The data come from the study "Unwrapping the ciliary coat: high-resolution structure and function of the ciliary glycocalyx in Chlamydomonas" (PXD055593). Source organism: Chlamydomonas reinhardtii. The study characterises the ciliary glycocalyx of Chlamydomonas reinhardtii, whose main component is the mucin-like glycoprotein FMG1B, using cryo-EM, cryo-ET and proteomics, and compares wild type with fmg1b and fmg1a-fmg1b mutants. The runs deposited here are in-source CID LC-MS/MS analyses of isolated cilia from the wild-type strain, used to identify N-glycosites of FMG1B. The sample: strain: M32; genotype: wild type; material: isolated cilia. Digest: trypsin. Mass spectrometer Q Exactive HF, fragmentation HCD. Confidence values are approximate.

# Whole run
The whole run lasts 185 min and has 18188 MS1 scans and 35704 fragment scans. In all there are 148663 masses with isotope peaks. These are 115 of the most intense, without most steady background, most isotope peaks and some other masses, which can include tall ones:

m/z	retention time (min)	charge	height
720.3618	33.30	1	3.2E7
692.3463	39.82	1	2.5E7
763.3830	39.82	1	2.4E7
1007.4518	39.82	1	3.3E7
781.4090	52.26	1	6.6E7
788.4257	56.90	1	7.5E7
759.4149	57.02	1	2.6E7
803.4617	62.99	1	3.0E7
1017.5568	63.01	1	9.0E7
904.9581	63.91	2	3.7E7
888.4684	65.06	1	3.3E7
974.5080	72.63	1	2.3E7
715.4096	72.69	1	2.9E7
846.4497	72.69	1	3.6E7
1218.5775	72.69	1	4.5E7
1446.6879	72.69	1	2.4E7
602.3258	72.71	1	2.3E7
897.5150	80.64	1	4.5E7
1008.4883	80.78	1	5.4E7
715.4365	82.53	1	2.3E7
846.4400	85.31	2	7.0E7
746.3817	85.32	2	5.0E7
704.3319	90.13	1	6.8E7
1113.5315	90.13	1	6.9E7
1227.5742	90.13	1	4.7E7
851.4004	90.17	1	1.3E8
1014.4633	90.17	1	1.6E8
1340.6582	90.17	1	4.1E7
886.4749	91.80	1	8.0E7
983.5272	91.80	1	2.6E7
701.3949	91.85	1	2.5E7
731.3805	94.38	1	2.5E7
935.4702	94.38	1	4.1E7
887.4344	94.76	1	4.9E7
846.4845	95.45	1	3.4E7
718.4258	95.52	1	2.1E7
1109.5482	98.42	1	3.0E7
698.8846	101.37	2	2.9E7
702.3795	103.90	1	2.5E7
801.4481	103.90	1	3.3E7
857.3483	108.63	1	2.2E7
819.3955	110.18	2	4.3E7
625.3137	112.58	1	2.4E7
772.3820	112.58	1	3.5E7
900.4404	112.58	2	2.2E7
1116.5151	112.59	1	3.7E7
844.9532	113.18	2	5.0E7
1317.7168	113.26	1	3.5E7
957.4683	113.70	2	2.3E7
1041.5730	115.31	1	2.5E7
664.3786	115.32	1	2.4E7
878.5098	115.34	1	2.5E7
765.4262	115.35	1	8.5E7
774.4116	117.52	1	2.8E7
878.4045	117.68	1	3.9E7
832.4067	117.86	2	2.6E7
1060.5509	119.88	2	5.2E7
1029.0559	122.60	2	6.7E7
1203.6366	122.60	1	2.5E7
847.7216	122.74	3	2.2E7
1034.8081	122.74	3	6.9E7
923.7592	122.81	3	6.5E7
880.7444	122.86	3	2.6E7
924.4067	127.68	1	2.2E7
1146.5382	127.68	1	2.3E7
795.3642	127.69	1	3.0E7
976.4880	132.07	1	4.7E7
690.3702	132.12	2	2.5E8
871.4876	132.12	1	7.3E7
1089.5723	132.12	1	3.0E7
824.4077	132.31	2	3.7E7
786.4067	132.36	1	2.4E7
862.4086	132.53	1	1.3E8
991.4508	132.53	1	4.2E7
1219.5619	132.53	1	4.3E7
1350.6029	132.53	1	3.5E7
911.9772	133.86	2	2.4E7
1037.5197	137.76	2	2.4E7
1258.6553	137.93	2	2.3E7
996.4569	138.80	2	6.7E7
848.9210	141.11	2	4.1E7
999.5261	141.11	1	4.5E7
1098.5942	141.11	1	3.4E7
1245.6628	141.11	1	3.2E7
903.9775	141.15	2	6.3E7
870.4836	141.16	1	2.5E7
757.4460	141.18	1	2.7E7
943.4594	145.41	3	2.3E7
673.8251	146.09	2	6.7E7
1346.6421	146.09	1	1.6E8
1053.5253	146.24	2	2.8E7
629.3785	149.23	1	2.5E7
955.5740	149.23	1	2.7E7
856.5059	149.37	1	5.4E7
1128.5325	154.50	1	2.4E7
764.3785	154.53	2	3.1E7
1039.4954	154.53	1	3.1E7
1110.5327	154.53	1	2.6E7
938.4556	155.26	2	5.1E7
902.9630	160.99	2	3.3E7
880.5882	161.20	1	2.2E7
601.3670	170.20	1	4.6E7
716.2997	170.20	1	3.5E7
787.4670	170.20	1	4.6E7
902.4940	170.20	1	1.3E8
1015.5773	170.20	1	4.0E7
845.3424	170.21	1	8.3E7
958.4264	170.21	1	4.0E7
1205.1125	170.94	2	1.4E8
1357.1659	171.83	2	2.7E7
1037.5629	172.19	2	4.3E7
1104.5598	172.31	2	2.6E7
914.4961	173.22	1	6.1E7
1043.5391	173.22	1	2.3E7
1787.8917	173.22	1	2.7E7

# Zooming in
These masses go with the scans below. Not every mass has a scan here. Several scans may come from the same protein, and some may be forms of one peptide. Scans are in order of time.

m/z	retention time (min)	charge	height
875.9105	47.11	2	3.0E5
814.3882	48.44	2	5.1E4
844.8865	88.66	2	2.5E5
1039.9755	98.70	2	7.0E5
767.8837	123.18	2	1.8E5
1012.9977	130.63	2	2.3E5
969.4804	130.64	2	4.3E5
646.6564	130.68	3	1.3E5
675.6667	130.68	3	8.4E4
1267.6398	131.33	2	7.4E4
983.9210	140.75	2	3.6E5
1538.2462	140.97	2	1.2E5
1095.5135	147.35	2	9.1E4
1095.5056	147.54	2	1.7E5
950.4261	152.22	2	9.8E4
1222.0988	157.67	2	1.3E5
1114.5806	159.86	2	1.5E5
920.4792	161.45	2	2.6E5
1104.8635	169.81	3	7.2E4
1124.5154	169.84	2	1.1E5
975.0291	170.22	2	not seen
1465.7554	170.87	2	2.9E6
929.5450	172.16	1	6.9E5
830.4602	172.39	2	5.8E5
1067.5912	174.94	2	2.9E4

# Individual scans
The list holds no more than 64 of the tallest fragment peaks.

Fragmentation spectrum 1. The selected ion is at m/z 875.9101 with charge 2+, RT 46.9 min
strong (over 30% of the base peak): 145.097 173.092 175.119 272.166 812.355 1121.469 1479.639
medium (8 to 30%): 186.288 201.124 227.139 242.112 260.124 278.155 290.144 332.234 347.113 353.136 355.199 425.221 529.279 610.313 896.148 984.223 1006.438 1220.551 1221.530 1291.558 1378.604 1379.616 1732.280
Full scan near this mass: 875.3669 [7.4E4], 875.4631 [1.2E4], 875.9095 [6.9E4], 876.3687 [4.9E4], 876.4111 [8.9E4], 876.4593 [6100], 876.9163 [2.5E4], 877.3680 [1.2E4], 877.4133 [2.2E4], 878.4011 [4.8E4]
Matched peaks: 145.097: a(2), 173.092: b(2), 175.119: y(1), 201.124: int VT, 242.112: int TSA-H2O, 260.124: int TSA, 272.166: b(3), 290.144: y(2), 355.199: b(4)-H2O, 529.279: y(4)-H2O, 1006.438: y(8), 1121.469: y(9), 1220.551: y(10), 1291.558: y(11), 1378.604: y(12), 1379.616: y(12) iso1, 1479.639: y(13)
Matches:
1) TAVTSAVDSEENKEDR, probability 99%
From: Ion transport domain-containing protein (CHLRE_09g390578v5, A0A2K3DE40)

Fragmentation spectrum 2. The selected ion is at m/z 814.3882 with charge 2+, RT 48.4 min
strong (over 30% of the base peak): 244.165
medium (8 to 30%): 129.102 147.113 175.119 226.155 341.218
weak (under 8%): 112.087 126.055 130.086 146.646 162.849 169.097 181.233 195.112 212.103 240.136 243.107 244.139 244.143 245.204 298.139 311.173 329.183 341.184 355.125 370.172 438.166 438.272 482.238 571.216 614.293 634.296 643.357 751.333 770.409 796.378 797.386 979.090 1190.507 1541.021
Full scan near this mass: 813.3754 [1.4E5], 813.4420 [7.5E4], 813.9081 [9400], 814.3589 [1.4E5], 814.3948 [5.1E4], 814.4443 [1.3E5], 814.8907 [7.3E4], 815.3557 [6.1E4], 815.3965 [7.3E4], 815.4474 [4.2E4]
Matched peaks: 129.102: y(1)-H2O, 130.086: y(1)-NH3, 147.113: y(1), 169.097: int AP, 195.112: int PP, 226.155: y(2)-H2O, 244.165: y(2), 298.139: int PEA, 341.218: y(3), 438.272: y(4), 634.296: b(7), 1190.507: b(13)
Matches:
1) PGPSSAHGSDPEAPPPK, probability 75%
2) none of these, probability 25%
From: MIR domain-containing protein (CHLRE_16g665450v5, A0A2K3CTW4), if the peptide is right

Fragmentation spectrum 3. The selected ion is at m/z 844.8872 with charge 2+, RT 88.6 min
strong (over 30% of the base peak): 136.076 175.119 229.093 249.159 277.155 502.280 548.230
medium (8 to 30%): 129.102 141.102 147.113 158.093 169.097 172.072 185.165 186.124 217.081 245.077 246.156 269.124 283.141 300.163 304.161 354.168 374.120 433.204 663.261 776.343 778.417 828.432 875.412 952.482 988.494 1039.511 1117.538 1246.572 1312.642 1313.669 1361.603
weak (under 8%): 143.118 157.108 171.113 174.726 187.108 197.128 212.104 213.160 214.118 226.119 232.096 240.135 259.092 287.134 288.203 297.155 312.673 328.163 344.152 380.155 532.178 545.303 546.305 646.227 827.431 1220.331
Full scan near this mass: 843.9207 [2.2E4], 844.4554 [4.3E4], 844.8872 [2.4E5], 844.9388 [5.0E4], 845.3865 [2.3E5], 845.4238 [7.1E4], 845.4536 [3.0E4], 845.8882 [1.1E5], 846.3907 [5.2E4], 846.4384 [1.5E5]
Matched peaks: 157.108: y(1)-H2O, 158.093: y(1)-NH3, 175.119: y(1), 229.093: b(3), 287.134: y(2)-NH3, 304.161: y(2), 328.163: b(4), 374.120: int DEE, 433.204: y(3), 548.230: y(4), 646.227: y(5)-NH3, 663.261: y(5), 776.343: y(6), 875.412: y(7), 988.494: y(8), 1117.538: y(9), 1246.572: y(10), 1361.603: y(11)
Matches:
1) GGNVDEELVIDDEER, probability 99%
From: MIR domain-containing protein (CHLRE_16g665450v5, A0A2K3CTW4)
Apparently also in the isolation window: YLVATTSSSGQAYIAR [z=2] - 246.156: y(2), 277.155: b(2), 778.417: y(7), 952.482: y(9), 1039.511: y(10), 1312.642: y(13)

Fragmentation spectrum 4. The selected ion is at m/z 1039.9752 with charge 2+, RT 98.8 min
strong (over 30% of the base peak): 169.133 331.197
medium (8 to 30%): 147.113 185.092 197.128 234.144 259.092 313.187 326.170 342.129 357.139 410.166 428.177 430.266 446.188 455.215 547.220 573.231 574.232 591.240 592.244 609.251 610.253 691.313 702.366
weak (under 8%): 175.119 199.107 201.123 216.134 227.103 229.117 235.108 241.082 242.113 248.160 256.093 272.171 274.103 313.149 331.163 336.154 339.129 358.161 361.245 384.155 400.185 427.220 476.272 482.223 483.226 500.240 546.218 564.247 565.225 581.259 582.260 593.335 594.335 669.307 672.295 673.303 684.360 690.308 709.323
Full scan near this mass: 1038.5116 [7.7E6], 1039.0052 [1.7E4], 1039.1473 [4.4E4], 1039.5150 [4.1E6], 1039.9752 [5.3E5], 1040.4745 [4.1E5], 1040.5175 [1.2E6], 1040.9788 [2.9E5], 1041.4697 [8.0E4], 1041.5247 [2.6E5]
Matched peaks: 147.113: y(1), 169.133: a(2), 197.128: b(2), 248.160: y(2), 256.093: int DAS-H2O, 274.103: int DAS, 326.170: b(3), 342.129: int DPE, 358.161: int VEE, 361.245: y(3), 427.220: a(4), 455.215: b(4), 476.272: y(4), 669.307: b(6), 684.360: y(6)-H2O, 702.366: y(6)
Matches:
1) PVEEVDASSFSNDPEDLTK, probability 99%
From: MIR domain-containing protein (CHLRE_16g665450v5, A0A2K3CTW4)

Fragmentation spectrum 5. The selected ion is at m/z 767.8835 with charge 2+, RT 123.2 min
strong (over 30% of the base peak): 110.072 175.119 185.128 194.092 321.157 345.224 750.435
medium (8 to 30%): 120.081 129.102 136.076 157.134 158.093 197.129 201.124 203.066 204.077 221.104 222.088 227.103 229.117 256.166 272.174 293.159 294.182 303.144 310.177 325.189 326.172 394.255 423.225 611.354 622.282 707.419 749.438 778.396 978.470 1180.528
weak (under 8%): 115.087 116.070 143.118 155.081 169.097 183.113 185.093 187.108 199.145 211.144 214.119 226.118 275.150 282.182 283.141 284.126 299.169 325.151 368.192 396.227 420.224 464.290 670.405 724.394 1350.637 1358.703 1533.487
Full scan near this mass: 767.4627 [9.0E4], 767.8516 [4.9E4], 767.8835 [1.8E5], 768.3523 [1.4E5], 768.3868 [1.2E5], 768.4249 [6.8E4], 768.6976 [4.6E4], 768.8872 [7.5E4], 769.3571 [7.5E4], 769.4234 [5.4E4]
Matched peaks: 120.081: immonium F, 157.134: a(2), 158.093: y(1)-NH3, 175.119: y(1), 185.128: b(2), 256.166: b(3), 326.172: int PEV, 778.396: y(6), 978.470: y(8), 1180.528: y(10), 1350.637: y(12)
Matches:
1) LAAVSDAEMPEVFR, probability 90%
From: Ion transport domain-containing protein (CHLRE_09g390578v5, A0A2K3DE40)

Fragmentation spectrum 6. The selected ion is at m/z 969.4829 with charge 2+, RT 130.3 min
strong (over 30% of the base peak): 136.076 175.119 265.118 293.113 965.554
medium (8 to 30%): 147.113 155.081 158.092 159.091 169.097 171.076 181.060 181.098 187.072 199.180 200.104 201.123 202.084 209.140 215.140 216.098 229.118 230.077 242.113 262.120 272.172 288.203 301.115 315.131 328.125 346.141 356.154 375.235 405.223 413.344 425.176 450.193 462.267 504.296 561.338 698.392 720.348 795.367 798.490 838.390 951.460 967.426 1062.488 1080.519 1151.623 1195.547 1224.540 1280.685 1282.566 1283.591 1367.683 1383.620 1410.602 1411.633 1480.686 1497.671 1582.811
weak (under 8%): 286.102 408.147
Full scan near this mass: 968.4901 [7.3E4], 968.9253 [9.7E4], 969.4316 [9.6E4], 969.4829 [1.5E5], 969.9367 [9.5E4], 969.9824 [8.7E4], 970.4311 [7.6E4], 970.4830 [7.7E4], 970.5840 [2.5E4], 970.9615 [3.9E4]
Matched peaks: 155.081: b(2), 158.092: y(1)-NH3, 159.091: immonium W, 175.119: y(1), 242.113: b(3), 288.203: y(2), 356.154: b(4), 375.235: y(3), 405.223: int PGLH, 425.176: b(5)-H2O, 462.267: y(4), 504.296: int PGLHV, 561.338: y(5), 698.392: y(6), 965.554: y(9), 1151.623: y(10), 1280.685: y(11), 1367.683: y(12), 1582.811: y(14)
Matches:
1) PGSNSQSEWPGLHVSSIR, probability 99%
From: MIR domain-containing protein (CHLRE_16g665450v5, A0A2K3CTW4)

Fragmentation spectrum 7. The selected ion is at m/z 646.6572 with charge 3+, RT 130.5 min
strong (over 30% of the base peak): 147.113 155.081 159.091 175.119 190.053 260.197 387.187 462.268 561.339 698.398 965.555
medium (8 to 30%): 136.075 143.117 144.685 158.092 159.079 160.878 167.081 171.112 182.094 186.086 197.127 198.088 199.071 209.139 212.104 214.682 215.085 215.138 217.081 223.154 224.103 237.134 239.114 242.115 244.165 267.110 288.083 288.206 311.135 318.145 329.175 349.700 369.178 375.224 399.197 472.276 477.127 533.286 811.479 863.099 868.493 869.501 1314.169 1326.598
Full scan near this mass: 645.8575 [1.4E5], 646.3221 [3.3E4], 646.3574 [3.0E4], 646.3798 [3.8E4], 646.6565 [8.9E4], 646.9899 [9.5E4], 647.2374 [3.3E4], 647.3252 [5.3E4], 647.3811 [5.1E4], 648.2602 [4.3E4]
The same neutral mass as scan 6, in a different charge state and at about the same time. Shared peaks include scan 6's b(2), b(3), y(1), y(2), y(4), y(5), y(6) and y(9).
Matched peaks: 155.081: b(2), 158.092: y(1)-NH3, 159.091: immonium W, 175.119: y(1), 224.103: b(3)-H2O, 242.115: b(3), 288.206: y(2), 349.700: y(6) 2+, 462.268: y(4), 561.339: y(5), 698.398: y(6), 811.479: y(7), 868.493: y(8), 965.555: y(9)
Matches:
1) PGSNSQSEWPGLHVSSIR, probability 99%
From: MIR domain-containing protein (CHLRE_16g665450v5, A0A2K3CTW4)

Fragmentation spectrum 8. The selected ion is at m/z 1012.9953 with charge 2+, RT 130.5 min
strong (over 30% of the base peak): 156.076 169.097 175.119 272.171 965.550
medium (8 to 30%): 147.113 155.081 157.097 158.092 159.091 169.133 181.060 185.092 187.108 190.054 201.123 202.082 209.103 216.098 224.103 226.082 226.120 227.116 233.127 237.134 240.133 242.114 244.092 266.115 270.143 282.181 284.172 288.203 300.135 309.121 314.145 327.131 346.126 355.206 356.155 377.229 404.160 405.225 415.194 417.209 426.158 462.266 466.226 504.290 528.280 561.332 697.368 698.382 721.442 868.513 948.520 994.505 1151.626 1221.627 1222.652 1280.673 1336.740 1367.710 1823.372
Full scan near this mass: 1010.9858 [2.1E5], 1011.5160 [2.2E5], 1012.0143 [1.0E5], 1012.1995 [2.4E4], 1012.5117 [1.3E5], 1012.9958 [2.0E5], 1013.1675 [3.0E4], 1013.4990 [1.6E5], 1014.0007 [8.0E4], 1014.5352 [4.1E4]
Against scan 6, this peptide measures about 87.02 Da heavier. The two peak together, so the shorter may have broken off the longer in the ion source. Shared peaks include that scan's y(1), y(2), y(4), y(5), y(9), y(10), y(11) and y(12). Moved by the same mass: scan 6's b(2) to 242.114 (b(3) here).
Matched peaks: 157.097: a(2), 158.092: y(1)-NH3, 159.091: immonium W, 175.119: y(1), 185.092: b(2), 224.103: b(3)-H2O, 242.114: b(3), 288.203: y(2), 356.155: int PGSN, 405.225: int PGLH, 426.158: b(5)-NH3, 462.266: y(4), 504.290: int PGLHV, 561.332: y(5), 868.513: y(8), 948.520: y(9)-NH3, 965.550: y(9), 1151.626: y(10), 1280.673: y(11), 1367.710: y(12)
Matches:
1) SPGSNSQSEWPGLHVSSIR, probability 99%
From: MIR domain-containing protein (CHLRE_16g665450v5, A0A2K3CTW4)

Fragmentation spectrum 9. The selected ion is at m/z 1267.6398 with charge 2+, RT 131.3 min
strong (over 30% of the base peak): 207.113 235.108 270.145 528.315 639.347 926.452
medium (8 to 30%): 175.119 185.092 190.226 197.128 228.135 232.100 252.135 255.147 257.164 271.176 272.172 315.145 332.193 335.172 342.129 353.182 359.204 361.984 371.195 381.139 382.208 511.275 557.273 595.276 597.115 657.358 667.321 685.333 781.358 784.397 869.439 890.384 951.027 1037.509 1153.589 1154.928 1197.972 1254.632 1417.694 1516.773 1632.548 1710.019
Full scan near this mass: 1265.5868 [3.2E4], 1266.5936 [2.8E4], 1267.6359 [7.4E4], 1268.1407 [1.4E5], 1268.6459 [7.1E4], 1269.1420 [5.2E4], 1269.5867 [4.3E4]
Matched peaks: 197.128: int VP, 207.113: a(2), 228.135: int QV, 235.108: b(2), 252.135: int PAT-H2O, 257.164: y(2)-H2O, 270.145: int PAT, 315.145: int WQ, 332.193: y(3), 342.129: int PDE, 371.195: int PATT, 382.208: int VQGP, 528.315: y(5), 557.273: int PATTW, 595.276: int PDEPVG, 639.347: y(6)-H2O, 657.358: y(6), 685.333: int PATTWQ, 869.439: y(8), 926.452: y(9), 1153.589: y(11), 1254.632: y(12), 1417.694: y(13), 1516.773: y(14)
Matches:
1) YAVPATTWQVYTVQGPDEPVGQK, probability 90%
From: MIR domain-containing protein (CHLRE_16g665450v5, A0A2K3CTW4)

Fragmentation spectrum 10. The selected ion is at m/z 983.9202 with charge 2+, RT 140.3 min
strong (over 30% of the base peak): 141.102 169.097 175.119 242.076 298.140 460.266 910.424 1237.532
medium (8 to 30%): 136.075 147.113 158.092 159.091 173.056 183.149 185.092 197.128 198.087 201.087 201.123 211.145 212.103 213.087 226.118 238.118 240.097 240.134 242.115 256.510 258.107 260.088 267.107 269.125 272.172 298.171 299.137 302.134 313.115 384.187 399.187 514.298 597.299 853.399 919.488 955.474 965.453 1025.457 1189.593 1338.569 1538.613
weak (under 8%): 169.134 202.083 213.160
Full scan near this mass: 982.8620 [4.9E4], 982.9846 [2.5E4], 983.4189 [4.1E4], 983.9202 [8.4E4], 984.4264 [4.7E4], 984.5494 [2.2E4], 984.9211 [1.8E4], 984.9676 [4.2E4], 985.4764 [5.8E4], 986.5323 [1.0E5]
Matched peaks: 141.102: int AP-CO, 158.092: y(1)-NH3, 159.091: immonium W, 169.097: int AP, 173.056: b(2), 175.119: y(1), 185.092: int PD-CO, 201.087: int AE, 213.087: int PD, 240.134: int APA, 242.076: b(3)-H2O, 260.088: b(3), 298.140: int PAE, 302.134: int AET, 313.115: b(4)-H2O, 399.187: int PAET, 460.266: y(3), 853.399: y(6), 910.424: y(7), 1025.457: y(8), 1237.532: y(10), 1338.569: y(11)
Matches:
1) DGSAPAETPDDGMFDWVR selected as M+1, probability 99%
From: MIR domain-containing protein (CHLRE_16g665450v5, A0A2K3CTW4)

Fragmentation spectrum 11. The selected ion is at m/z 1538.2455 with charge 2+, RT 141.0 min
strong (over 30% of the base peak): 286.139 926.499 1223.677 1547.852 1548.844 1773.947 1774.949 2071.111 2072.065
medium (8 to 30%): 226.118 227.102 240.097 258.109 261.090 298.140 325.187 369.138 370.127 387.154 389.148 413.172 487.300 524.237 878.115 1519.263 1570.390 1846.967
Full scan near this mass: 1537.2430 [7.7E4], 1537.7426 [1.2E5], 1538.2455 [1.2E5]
Matched peaks: 286.139: b(3), 298.140: int EAP, 325.187: int PQV, 369.138: int EQE-H2O, 387.154: int EQE, 389.148: int MEQ, 487.300: y(4), 524.237: int PEAPE, 926.499: y(9), 1223.677: y(12), 1547.852: y(15), 1548.844: y(15) iso1, 1773.947: y(17), 1774.949: y(17) iso1, 2071.111: y(20)
Matches:
1) DGIMEQEEAPEAPEPQVPVTPGGVEQALR selected as M+2, probability 60%
2) DGIMEQEEAPEAPEPQ[Deamidated]VPVTPGGVEQALR selected as M+1, probability 25%
3) DGIMEQ[Deamidated]EEAPEAPEPQVPVTPGGVEQALR selected as M+1, probability 5%
The 1 Da shift has two readings: isotope or deamidation.
From: MIR domain-containing protein (CHLRE_16g665450v5, A0A2K3CTW4)

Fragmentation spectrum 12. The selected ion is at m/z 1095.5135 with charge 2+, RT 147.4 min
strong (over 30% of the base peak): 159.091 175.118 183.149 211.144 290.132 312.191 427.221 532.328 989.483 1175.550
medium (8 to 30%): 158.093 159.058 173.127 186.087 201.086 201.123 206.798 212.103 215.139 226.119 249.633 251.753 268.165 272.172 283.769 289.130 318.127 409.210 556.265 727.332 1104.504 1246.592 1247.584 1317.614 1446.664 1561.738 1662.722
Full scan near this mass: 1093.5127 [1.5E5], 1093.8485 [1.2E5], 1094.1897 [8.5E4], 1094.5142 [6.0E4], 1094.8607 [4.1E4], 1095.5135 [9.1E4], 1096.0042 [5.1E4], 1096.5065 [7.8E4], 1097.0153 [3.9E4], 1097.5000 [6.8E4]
Matched peaks: 158.093: y(1)-NH3, 159.091: immonium W, 175.118: y(1), 183.149: int PL-CO, 201.086: int EA, 211.144: int PL, 215.139: int LT, 289.130: y(2)-NH3, 290.132: a(2), 312.191: int PLT, 318.127: b(2), 427.221: int PLTD, 532.328: y(4), 556.265: int PLTDE, 989.483: y(11), 1104.504: y(12), 1175.550: y(13), 1246.592: y(14), 1247.584: y(14) iso1, 1317.614: y(15), 1446.664: y(16), 1662.722: y(18)
Matches:
1) MWPLTDEAAADGGGGGGDLLMR, probability 90%
From: MIR domain-containing protein (CHLRE_16g665450v5, A0A2K3CTW4)

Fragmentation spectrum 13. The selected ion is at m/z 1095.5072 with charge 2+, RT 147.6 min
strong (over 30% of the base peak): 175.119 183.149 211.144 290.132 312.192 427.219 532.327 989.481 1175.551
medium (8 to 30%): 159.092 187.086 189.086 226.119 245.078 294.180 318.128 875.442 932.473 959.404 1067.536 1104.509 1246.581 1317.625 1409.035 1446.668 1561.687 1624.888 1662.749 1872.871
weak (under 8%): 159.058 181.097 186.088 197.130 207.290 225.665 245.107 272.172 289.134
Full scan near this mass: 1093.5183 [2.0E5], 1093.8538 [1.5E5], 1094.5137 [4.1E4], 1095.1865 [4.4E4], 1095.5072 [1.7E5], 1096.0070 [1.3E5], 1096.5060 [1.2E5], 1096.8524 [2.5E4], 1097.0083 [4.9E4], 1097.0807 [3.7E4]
The same precursor as scan 12 and at about the same time. Recurring here: that scan's y(4), y(11), y(12), y(13), y(14), y(15), y(16) and y(18).
Matched peaks: 159.092: immonium W, 175.119: y(1), 183.149: int PL-CO, 211.144: int PL, 245.078: int DE, 289.134: y(2)-NH3, 290.132: a(2), 294.180: int PLT-H2O, 312.192: int PLT, 318.128: b(2), 427.219: int PLTD, 532.327: y(4), 875.442: y(9), 932.473: y(10), 989.481: y(11), 1104.509: y(12), 1175.551: y(13), 1246.581: y(14), 1317.625: y(15), 1446.668: y(16), 1561.687: y(17), 1662.749: y(18), 1872.871: y(20)
Matches:
1) MWPLTDEAAADGGGGGGDLLMR, probability 99%
From: MIR domain-containing protein (CHLRE_16g665450v5, A0A2K3CTW4)

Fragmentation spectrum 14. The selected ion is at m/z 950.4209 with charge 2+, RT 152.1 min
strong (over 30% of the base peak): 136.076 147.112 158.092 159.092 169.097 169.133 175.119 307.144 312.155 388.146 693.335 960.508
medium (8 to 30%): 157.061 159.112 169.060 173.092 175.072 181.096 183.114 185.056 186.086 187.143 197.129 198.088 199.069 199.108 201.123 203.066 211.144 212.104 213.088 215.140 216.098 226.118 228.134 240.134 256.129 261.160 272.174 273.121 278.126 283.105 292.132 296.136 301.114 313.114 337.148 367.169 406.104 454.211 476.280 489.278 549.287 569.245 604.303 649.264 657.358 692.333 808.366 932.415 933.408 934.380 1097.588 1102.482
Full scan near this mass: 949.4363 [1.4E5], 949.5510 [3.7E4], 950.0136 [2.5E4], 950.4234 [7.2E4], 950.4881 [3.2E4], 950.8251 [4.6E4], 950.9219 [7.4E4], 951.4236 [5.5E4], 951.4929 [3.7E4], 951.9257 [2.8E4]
Matched peaks: 147.112: y(1), 175.072: a(2), 185.056: b(2)-H2O, 203.066: b(2), 307.144: y(2), 313.114: b(3)-H2O, 388.146: b(4), 454.211: y(3), 569.245: y(4), 934.380: y(7), 1102.482: y(9)
Matches:
1) DSQGVPVDPASMFDFC[Carbamidomethyl]K, probability 99%
From: Ion transport domain-containing protein (CHLRE_09g390578v5, A0A2K3DE40)

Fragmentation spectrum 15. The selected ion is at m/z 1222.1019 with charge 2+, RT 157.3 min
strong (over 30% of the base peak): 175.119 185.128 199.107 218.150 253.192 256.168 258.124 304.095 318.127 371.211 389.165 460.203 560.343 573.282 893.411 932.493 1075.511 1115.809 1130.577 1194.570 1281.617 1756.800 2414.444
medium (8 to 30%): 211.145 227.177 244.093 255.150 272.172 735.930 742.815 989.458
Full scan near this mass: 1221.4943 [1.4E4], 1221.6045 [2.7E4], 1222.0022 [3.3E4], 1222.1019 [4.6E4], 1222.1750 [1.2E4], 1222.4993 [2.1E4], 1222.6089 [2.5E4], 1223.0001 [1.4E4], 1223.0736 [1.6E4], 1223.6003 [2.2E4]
Matched peaks: 185.128: b(2), 218.150: y(2), 371.211: int WAL, 389.165: int AMW, 460.203: int AMWA, 560.343: y(5), 573.282: b(5), 932.493: y(8), 1130.577: y(10), 1756.800: y(16)
Matches:
1) IAMWALPDGQDNPTWADLQTAK selected as M+1, probability 90%
From: Ion transport domain-containing protein (CHLRE_09g390578v5, A0A2K3DE40)

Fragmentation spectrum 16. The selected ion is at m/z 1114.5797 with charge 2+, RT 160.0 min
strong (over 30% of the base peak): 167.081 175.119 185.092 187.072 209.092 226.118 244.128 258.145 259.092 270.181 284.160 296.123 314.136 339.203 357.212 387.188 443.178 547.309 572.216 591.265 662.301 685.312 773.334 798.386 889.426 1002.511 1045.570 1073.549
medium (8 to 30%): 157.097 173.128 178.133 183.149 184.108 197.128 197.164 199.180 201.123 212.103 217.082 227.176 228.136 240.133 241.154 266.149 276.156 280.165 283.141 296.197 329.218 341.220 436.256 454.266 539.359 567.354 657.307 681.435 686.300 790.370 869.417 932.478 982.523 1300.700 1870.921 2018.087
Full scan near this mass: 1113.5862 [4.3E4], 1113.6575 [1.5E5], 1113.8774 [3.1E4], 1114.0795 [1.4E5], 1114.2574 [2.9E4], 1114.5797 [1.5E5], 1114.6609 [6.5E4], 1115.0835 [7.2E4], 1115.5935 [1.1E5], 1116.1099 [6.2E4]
Matched peaks: 226.118: b(2)-H2O, 244.128: b(2), 258.145: y(2)-H2O, 276.156: y(2), 296.123: int PSE-H2O, 314.136: int PSE, 329.218: a(3), 339.203: b(3)-H2O, 341.220: int LVQ, 357.212: b(3), 387.188: y(3)-H2O, 436.256: b(4)-H2O, 443.178: int PSEE, 454.266: b(4), 591.265: y(5), 662.301: y(6), 773.334: y(7)-NH3, 889.426: y(8), 1002.511: y(9), 1073.549: y(10), 1870.921: y(17)
Matches:
1) DKLPSEEELIALVQAGEEEK selected as M+1, probability 99%
From: MIR domain-containing protein (CHLRE_16g665450v5, A0A2K3CTW4)

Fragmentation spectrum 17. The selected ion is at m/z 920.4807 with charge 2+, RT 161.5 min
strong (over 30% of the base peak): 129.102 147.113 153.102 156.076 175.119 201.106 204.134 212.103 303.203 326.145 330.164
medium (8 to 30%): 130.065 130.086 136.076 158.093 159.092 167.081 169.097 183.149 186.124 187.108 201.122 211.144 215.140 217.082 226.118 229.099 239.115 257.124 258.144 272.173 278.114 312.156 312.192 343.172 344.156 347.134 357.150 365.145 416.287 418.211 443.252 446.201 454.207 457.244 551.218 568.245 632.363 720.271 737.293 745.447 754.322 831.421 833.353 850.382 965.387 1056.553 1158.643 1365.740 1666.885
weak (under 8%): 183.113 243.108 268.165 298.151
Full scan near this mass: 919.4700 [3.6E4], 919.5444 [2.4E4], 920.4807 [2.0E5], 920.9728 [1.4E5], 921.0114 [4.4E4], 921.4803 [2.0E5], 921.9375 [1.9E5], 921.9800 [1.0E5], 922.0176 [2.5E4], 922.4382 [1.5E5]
Matched peaks: 129.102: y(1)-H2O, 130.086: y(1)-NH3, 147.113: y(1), 159.092: immonium W, 186.124: y(2)-H2O, 187.108: y(2)-NH3, 201.106: a(2), 204.134: y(2), 229.099: b(2), 303.203: y(3), 312.156: int ISE-H2O, 326.145: int PNN, 330.164: int ISE, 357.150: int NNQ, 416.287: y(4), 443.252: int IISE, 454.207: int PNNQ, 568.245: int PNNQN, 632.363: y(6), 745.447: y(7), 754.322: int PNNQNW, 965.387: b(8)-NH3, 1158.643: y(10)
Matches:
1) PMPNNQNWIISEIVGK, probability 98%
From: MIR domain-containing protein (CHLRE_16g665450v5, A0A2K3CTW4)

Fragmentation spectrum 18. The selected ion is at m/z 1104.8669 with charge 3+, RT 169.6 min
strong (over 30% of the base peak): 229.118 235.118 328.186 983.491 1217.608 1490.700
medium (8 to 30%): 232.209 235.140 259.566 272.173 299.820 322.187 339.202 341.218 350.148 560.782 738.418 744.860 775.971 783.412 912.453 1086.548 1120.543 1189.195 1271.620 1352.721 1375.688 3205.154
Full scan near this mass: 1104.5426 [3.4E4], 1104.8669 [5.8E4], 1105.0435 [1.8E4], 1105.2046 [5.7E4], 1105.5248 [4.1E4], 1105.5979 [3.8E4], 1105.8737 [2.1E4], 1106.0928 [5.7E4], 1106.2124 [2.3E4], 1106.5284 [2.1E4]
Matched peaks: 229.118: b(2), 235.118: int PH, 322.187: y(2), 328.186: b(3), 350.148: int YW, 560.782: y(9) 2+, 783.412: y(6), 912.453: y(7), 983.491: y(8), 1120.543: y(9), 1217.608: y(10), 1271.620: y(11)-NH3, 1375.688: y(12), 1490.700: y(13)
Matches:
1) DLVYWLDKDSWADTIDSAPHAEYQAVFR selected as M+1, probability 90%
From: MIR domain-containing protein (CHLRE_16g665450v5, A0A2K3CTW4)

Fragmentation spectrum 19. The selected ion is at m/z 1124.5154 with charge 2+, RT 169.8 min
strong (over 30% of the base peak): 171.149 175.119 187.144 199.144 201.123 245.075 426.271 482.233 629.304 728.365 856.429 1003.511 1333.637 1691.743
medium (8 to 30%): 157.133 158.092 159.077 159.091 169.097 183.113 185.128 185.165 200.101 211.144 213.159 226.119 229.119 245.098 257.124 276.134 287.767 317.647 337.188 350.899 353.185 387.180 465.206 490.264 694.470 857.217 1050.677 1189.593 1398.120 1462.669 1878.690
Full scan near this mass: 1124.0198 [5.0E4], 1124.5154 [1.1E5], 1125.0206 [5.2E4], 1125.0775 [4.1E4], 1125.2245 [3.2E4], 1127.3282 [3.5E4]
Matched peaks: 158.092: y(1)-NH3, 159.091: immonium W, 171.149: a(2), 175.119: y(1), 185.165: int VL-CO, 199.144: b(2), 201.123: int LD-CO, 213.159: int VL, 229.119: int LD, 245.075: int DE, 276.134: int FQ, 465.206: y(4)-NH3, 482.233: y(4), 629.304: y(5), 728.365: y(6), 856.429: y(7), 1003.511: y(8), 1189.593: y(9), 1333.637: y(11), 1462.669: y(12), 1691.743: y(15)
Matches:
1) VVLDEGGDEGSWFQVFSGYR selected as M+1, probability 99%
From: MIR domain-containing protein (CHLRE_16g665450v5, A0A2K3CTW4)

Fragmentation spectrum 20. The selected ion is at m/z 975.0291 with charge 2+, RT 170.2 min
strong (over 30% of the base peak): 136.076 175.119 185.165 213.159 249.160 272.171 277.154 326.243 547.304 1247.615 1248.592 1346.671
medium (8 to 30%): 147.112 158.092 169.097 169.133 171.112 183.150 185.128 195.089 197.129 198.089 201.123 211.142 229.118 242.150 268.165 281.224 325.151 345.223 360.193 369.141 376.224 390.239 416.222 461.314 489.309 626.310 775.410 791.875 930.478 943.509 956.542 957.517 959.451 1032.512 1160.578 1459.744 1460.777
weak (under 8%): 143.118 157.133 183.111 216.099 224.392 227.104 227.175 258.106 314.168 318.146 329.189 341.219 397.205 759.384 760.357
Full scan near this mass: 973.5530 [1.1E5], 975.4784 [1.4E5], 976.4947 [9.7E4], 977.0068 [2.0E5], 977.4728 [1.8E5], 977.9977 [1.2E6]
Matched peaks: 136.076: immonium Y, 143.118: int GL-CO, 158.092: y(1)-NH3, 171.112: int GL, 175.119: y(1), 185.165: a(2), 198.089: int SQ-H2O, 201.123: int LD-CO, 213.159: b(2), 216.099: int SQ, 229.118: int LD, 249.160: int LY-CO, 258.106: int GAE, 277.154: int LY, 314.168: int AEL, 326.243: b(3), 345.223: y(3), 376.224: int VLY, 390.239: int LYL, 461.314: a(4), 489.309: b(4), 547.304: y(5), 775.410: y(7), 956.542: b(9)-NH3, 1032.512: y(10), 1160.578: y(11), 1247.615: y(12), 1346.671: y(13), 1459.744: y(14)
Matches:
1) LVLYLVSQGAELDAMGLR selected as M+1, probability 99%
From: Ion transport domain-containing protein (CHLRE_09g390578v5, A0A2K3DE40)

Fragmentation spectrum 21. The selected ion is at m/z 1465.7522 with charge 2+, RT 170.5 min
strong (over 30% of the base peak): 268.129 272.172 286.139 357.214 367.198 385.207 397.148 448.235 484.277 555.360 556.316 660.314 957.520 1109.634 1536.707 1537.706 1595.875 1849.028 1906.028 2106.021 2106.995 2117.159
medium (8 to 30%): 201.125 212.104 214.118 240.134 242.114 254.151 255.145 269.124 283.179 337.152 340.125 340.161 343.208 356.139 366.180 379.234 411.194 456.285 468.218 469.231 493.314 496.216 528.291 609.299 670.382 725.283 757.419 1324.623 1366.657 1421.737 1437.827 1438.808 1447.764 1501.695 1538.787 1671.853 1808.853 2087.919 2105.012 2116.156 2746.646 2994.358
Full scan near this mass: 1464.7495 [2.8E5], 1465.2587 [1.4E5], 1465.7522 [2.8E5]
Matched peaks: 212.104: int GPG, 214.118: int GGV, 240.134: int PAA, 254.151: int PGV, 255.145: y(2)-NH3, 272.172: y(2), 340.125: b(5)-NH3, 343.208: y(3), 397.148: b(6)-NH3, 456.285: y(4), 496.216: b(7)-NH3, 555.360: y(5), 670.382: y(6), 725.283: b(9)-H2O, 757.419: y(7), 1109.634: y(11), 1437.827: y(15), 1595.875: y(17), 1849.028: y(20), 1906.028: y(21), 2116.156: y(23), 2117.159: y(23) iso1
Matches:
1) QGGGGGVDDAPLGPGVGTGGTIPAAISDVLAPR selected as M+1, probability 80%
2) Q[Deamidated]GGGGGVDDAPLGPGVGTGGTIPAAISDVLAPR, probability 10%
The 1 Da shift has two readings: isotope or deamidation.
From: Ion transport domain-containing protein (CHLRE_09g390578v5, A0A2K3DE40)

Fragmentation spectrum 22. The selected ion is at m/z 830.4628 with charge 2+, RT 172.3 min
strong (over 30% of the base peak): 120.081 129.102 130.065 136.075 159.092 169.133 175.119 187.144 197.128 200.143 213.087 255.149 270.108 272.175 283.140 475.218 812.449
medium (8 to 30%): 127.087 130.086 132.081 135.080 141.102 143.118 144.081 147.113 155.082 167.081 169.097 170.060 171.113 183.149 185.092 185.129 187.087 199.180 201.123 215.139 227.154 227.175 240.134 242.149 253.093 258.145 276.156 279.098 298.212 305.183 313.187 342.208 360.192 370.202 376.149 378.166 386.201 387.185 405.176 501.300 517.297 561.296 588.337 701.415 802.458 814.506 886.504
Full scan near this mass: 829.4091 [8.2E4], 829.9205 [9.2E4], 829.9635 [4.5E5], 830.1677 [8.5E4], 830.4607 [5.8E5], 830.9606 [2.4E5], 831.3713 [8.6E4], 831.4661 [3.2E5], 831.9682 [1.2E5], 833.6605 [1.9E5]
Matched peaks: 129.102: y(1)-H2O, 130.086: y(1)-NH3, 136.075: immonium Y, 147.113: y(1), 159.092: immonium W, 258.145: y(2)-H2O, 270.108: int GPD, 272.175: a(2), 276.156: y(2), 298.212: int LLA, 313.187: int ALQ, 376.149: int PDY, 386.201: y(3)-H2O, 387.185: y(3)-NH3, 517.297: y(4), 588.337: y(5), 701.415: y(6), 814.506: y(7)
Matches:
1) WLGPDYILLALQEK selected as M+1, probability 90%
From: Ion transport domain-containing protein (CHLRE_09g390578v5, A0A2K3DE40)

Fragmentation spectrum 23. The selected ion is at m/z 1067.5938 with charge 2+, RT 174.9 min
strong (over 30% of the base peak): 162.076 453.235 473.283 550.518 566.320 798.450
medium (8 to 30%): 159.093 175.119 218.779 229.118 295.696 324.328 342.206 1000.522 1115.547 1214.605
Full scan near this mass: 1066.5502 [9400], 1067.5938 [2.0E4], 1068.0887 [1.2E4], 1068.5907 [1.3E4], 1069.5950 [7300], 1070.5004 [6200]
Matched peaks: 175.119: y(1), 229.118: int LD, 453.235: b(4), 473.283: y(4), 566.320: b(5), 798.450: y(7), 1000.522: y(9), 1115.547: y(10), 1214.605: y(11)
Matches:
1) [Gln->pyro-Glu]-QLLDIIQLVDAMPLDNLAR, probability 90%
From: MIR domain-containing protein (CHLRE_16g665450v5, A0A2K3CTW4)

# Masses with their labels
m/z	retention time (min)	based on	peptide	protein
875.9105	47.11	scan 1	TAVTSAVDSEENKEDR	Ion transport domain-containing protein (A0A2K3DE40)
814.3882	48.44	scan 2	PGPSSAHGSDPEAPPPK (uncertain)	MIR domain-containing protein (A0A2K3CTW4), if the peptide is right
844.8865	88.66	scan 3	GGNVDEELVIDDEER	MIR domain-containing protein (A0A2K3CTW4)
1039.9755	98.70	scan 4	PVEEVDASSFSNDPEDLTK	MIR domain-containing protein (A0A2K3CTW4)
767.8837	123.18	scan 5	LAAVSDAEMPEVFR	Ion transport domain-containing protein (A0A2K3DE40)
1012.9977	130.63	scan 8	SPGSNSQSEWPGLHVSSIR	MIR domain-containing protein (A0A2K3CTW4)
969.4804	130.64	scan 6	PGSNSQSEWPGLHVSSIR	MIR domain-containing protein (A0A2K3CTW4)
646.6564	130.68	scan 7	PGSNSQSEWPGLHVSSIR	MIR domain-containing protein (A0A2K3CTW4)
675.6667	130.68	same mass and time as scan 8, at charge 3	SPGSNSQSEWPGLHVSSIR	MIR domain-containing protein (A0A2K3CTW4)
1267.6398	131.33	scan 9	YAVPATTWQVYTVQGPDEPVGQK	MIR domain-containing protein (A0A2K3CTW4)
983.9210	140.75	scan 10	DGSAPAETPDDGMFDWVR selected as M+1	MIR domain-containing protein (A0A2K3CTW4)
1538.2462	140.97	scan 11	DGIMEQEEAPEAPEPQVPVTPGGVEQALR selected as M+2 (uncertain)	MIR domain-containing protein (A0A2K3CTW4)
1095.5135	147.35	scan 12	MWPLTDEAAADGGGGGGDLLMR	MIR domain-containing protein (A0A2K3CTW4)
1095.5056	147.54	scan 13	MWPLTDEAAADGGGGGGDLLMR	MIR domain-containing protein (A0A2K3CTW4)
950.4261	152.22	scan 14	DSQGVPVDPASMFDFC[Carbamidomethyl]K	Ion transport domain-containing protein (A0A2K3DE40)
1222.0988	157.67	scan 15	IAMWALPDGQDNPTWADLQTAK selected as M+1	Ion transport domain-containing protein (A0A2K3DE40)
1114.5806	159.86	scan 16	DKLPSEEELIALVQAGEEEK selected as M+1	MIR domain-containing protein (A0A2K3CTW4)
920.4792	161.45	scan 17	PMPNNQNWIISEIVGK	MIR domain-containing protein (A0A2K3CTW4)
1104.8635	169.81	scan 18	DLVYWLDKDSWADTIDSAPHAEYQAVFR selected as M+1	MIR domain-containing protein (A0A2K3CTW4)
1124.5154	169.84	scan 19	VVLDEGGDEGSWFQVFSGYR selected as M+1	MIR domain-containing protein (A0A2K3CTW4)
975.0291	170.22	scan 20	LVLYLVSQGAELDAMGLR selected as M+1	Ion transport domain-containing protein (A0A2K3DE40)
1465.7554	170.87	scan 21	QGGGGGVDDAPLGPGVGTGGTIPAAISDVLAPR selected as M+1 (uncertain)	Ion transport domain-containing protein (A0A2K3DE40)
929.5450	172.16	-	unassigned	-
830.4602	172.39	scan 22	WLGPDYILLALQEK selected as M+1	Ion transport domain-containing protein (A0A2K3DE40)
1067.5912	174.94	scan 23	[Gln->pyro-Glu]-QLLDIIQLVDAMPLDNLAR	MIR domain-containing protein (A0A2K3CTW4)

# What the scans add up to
- Scans 1, 5, 14, 15, 20, 21 and 22: 7 peptides of Ion transport domain-containing protein (CHLRE_09g390578v5, A0A2K3DE40). These scans cover residues 57-73, 88-101, 239-254, 317-334, 444-476, 513-526 and 664-685 of its 1404 residues.
- Scans 3, 4, 6, 7, 8, 9, 10, 11, 12, 13, 16, 17, 18, 19 and 23: 13 peptides of MIR domain-containing protein (CHLRE_16g665450v5, A0A2K3CTW4). These scans cover residues 191-210, 232-250, 433-461, 484-506, 594-613, 640-667, 798-813, 852-870, 1053-1067, 1107-1125, 1242-1259 and 1705-1726 of its 3210 residues. Scan 2 may belong here too.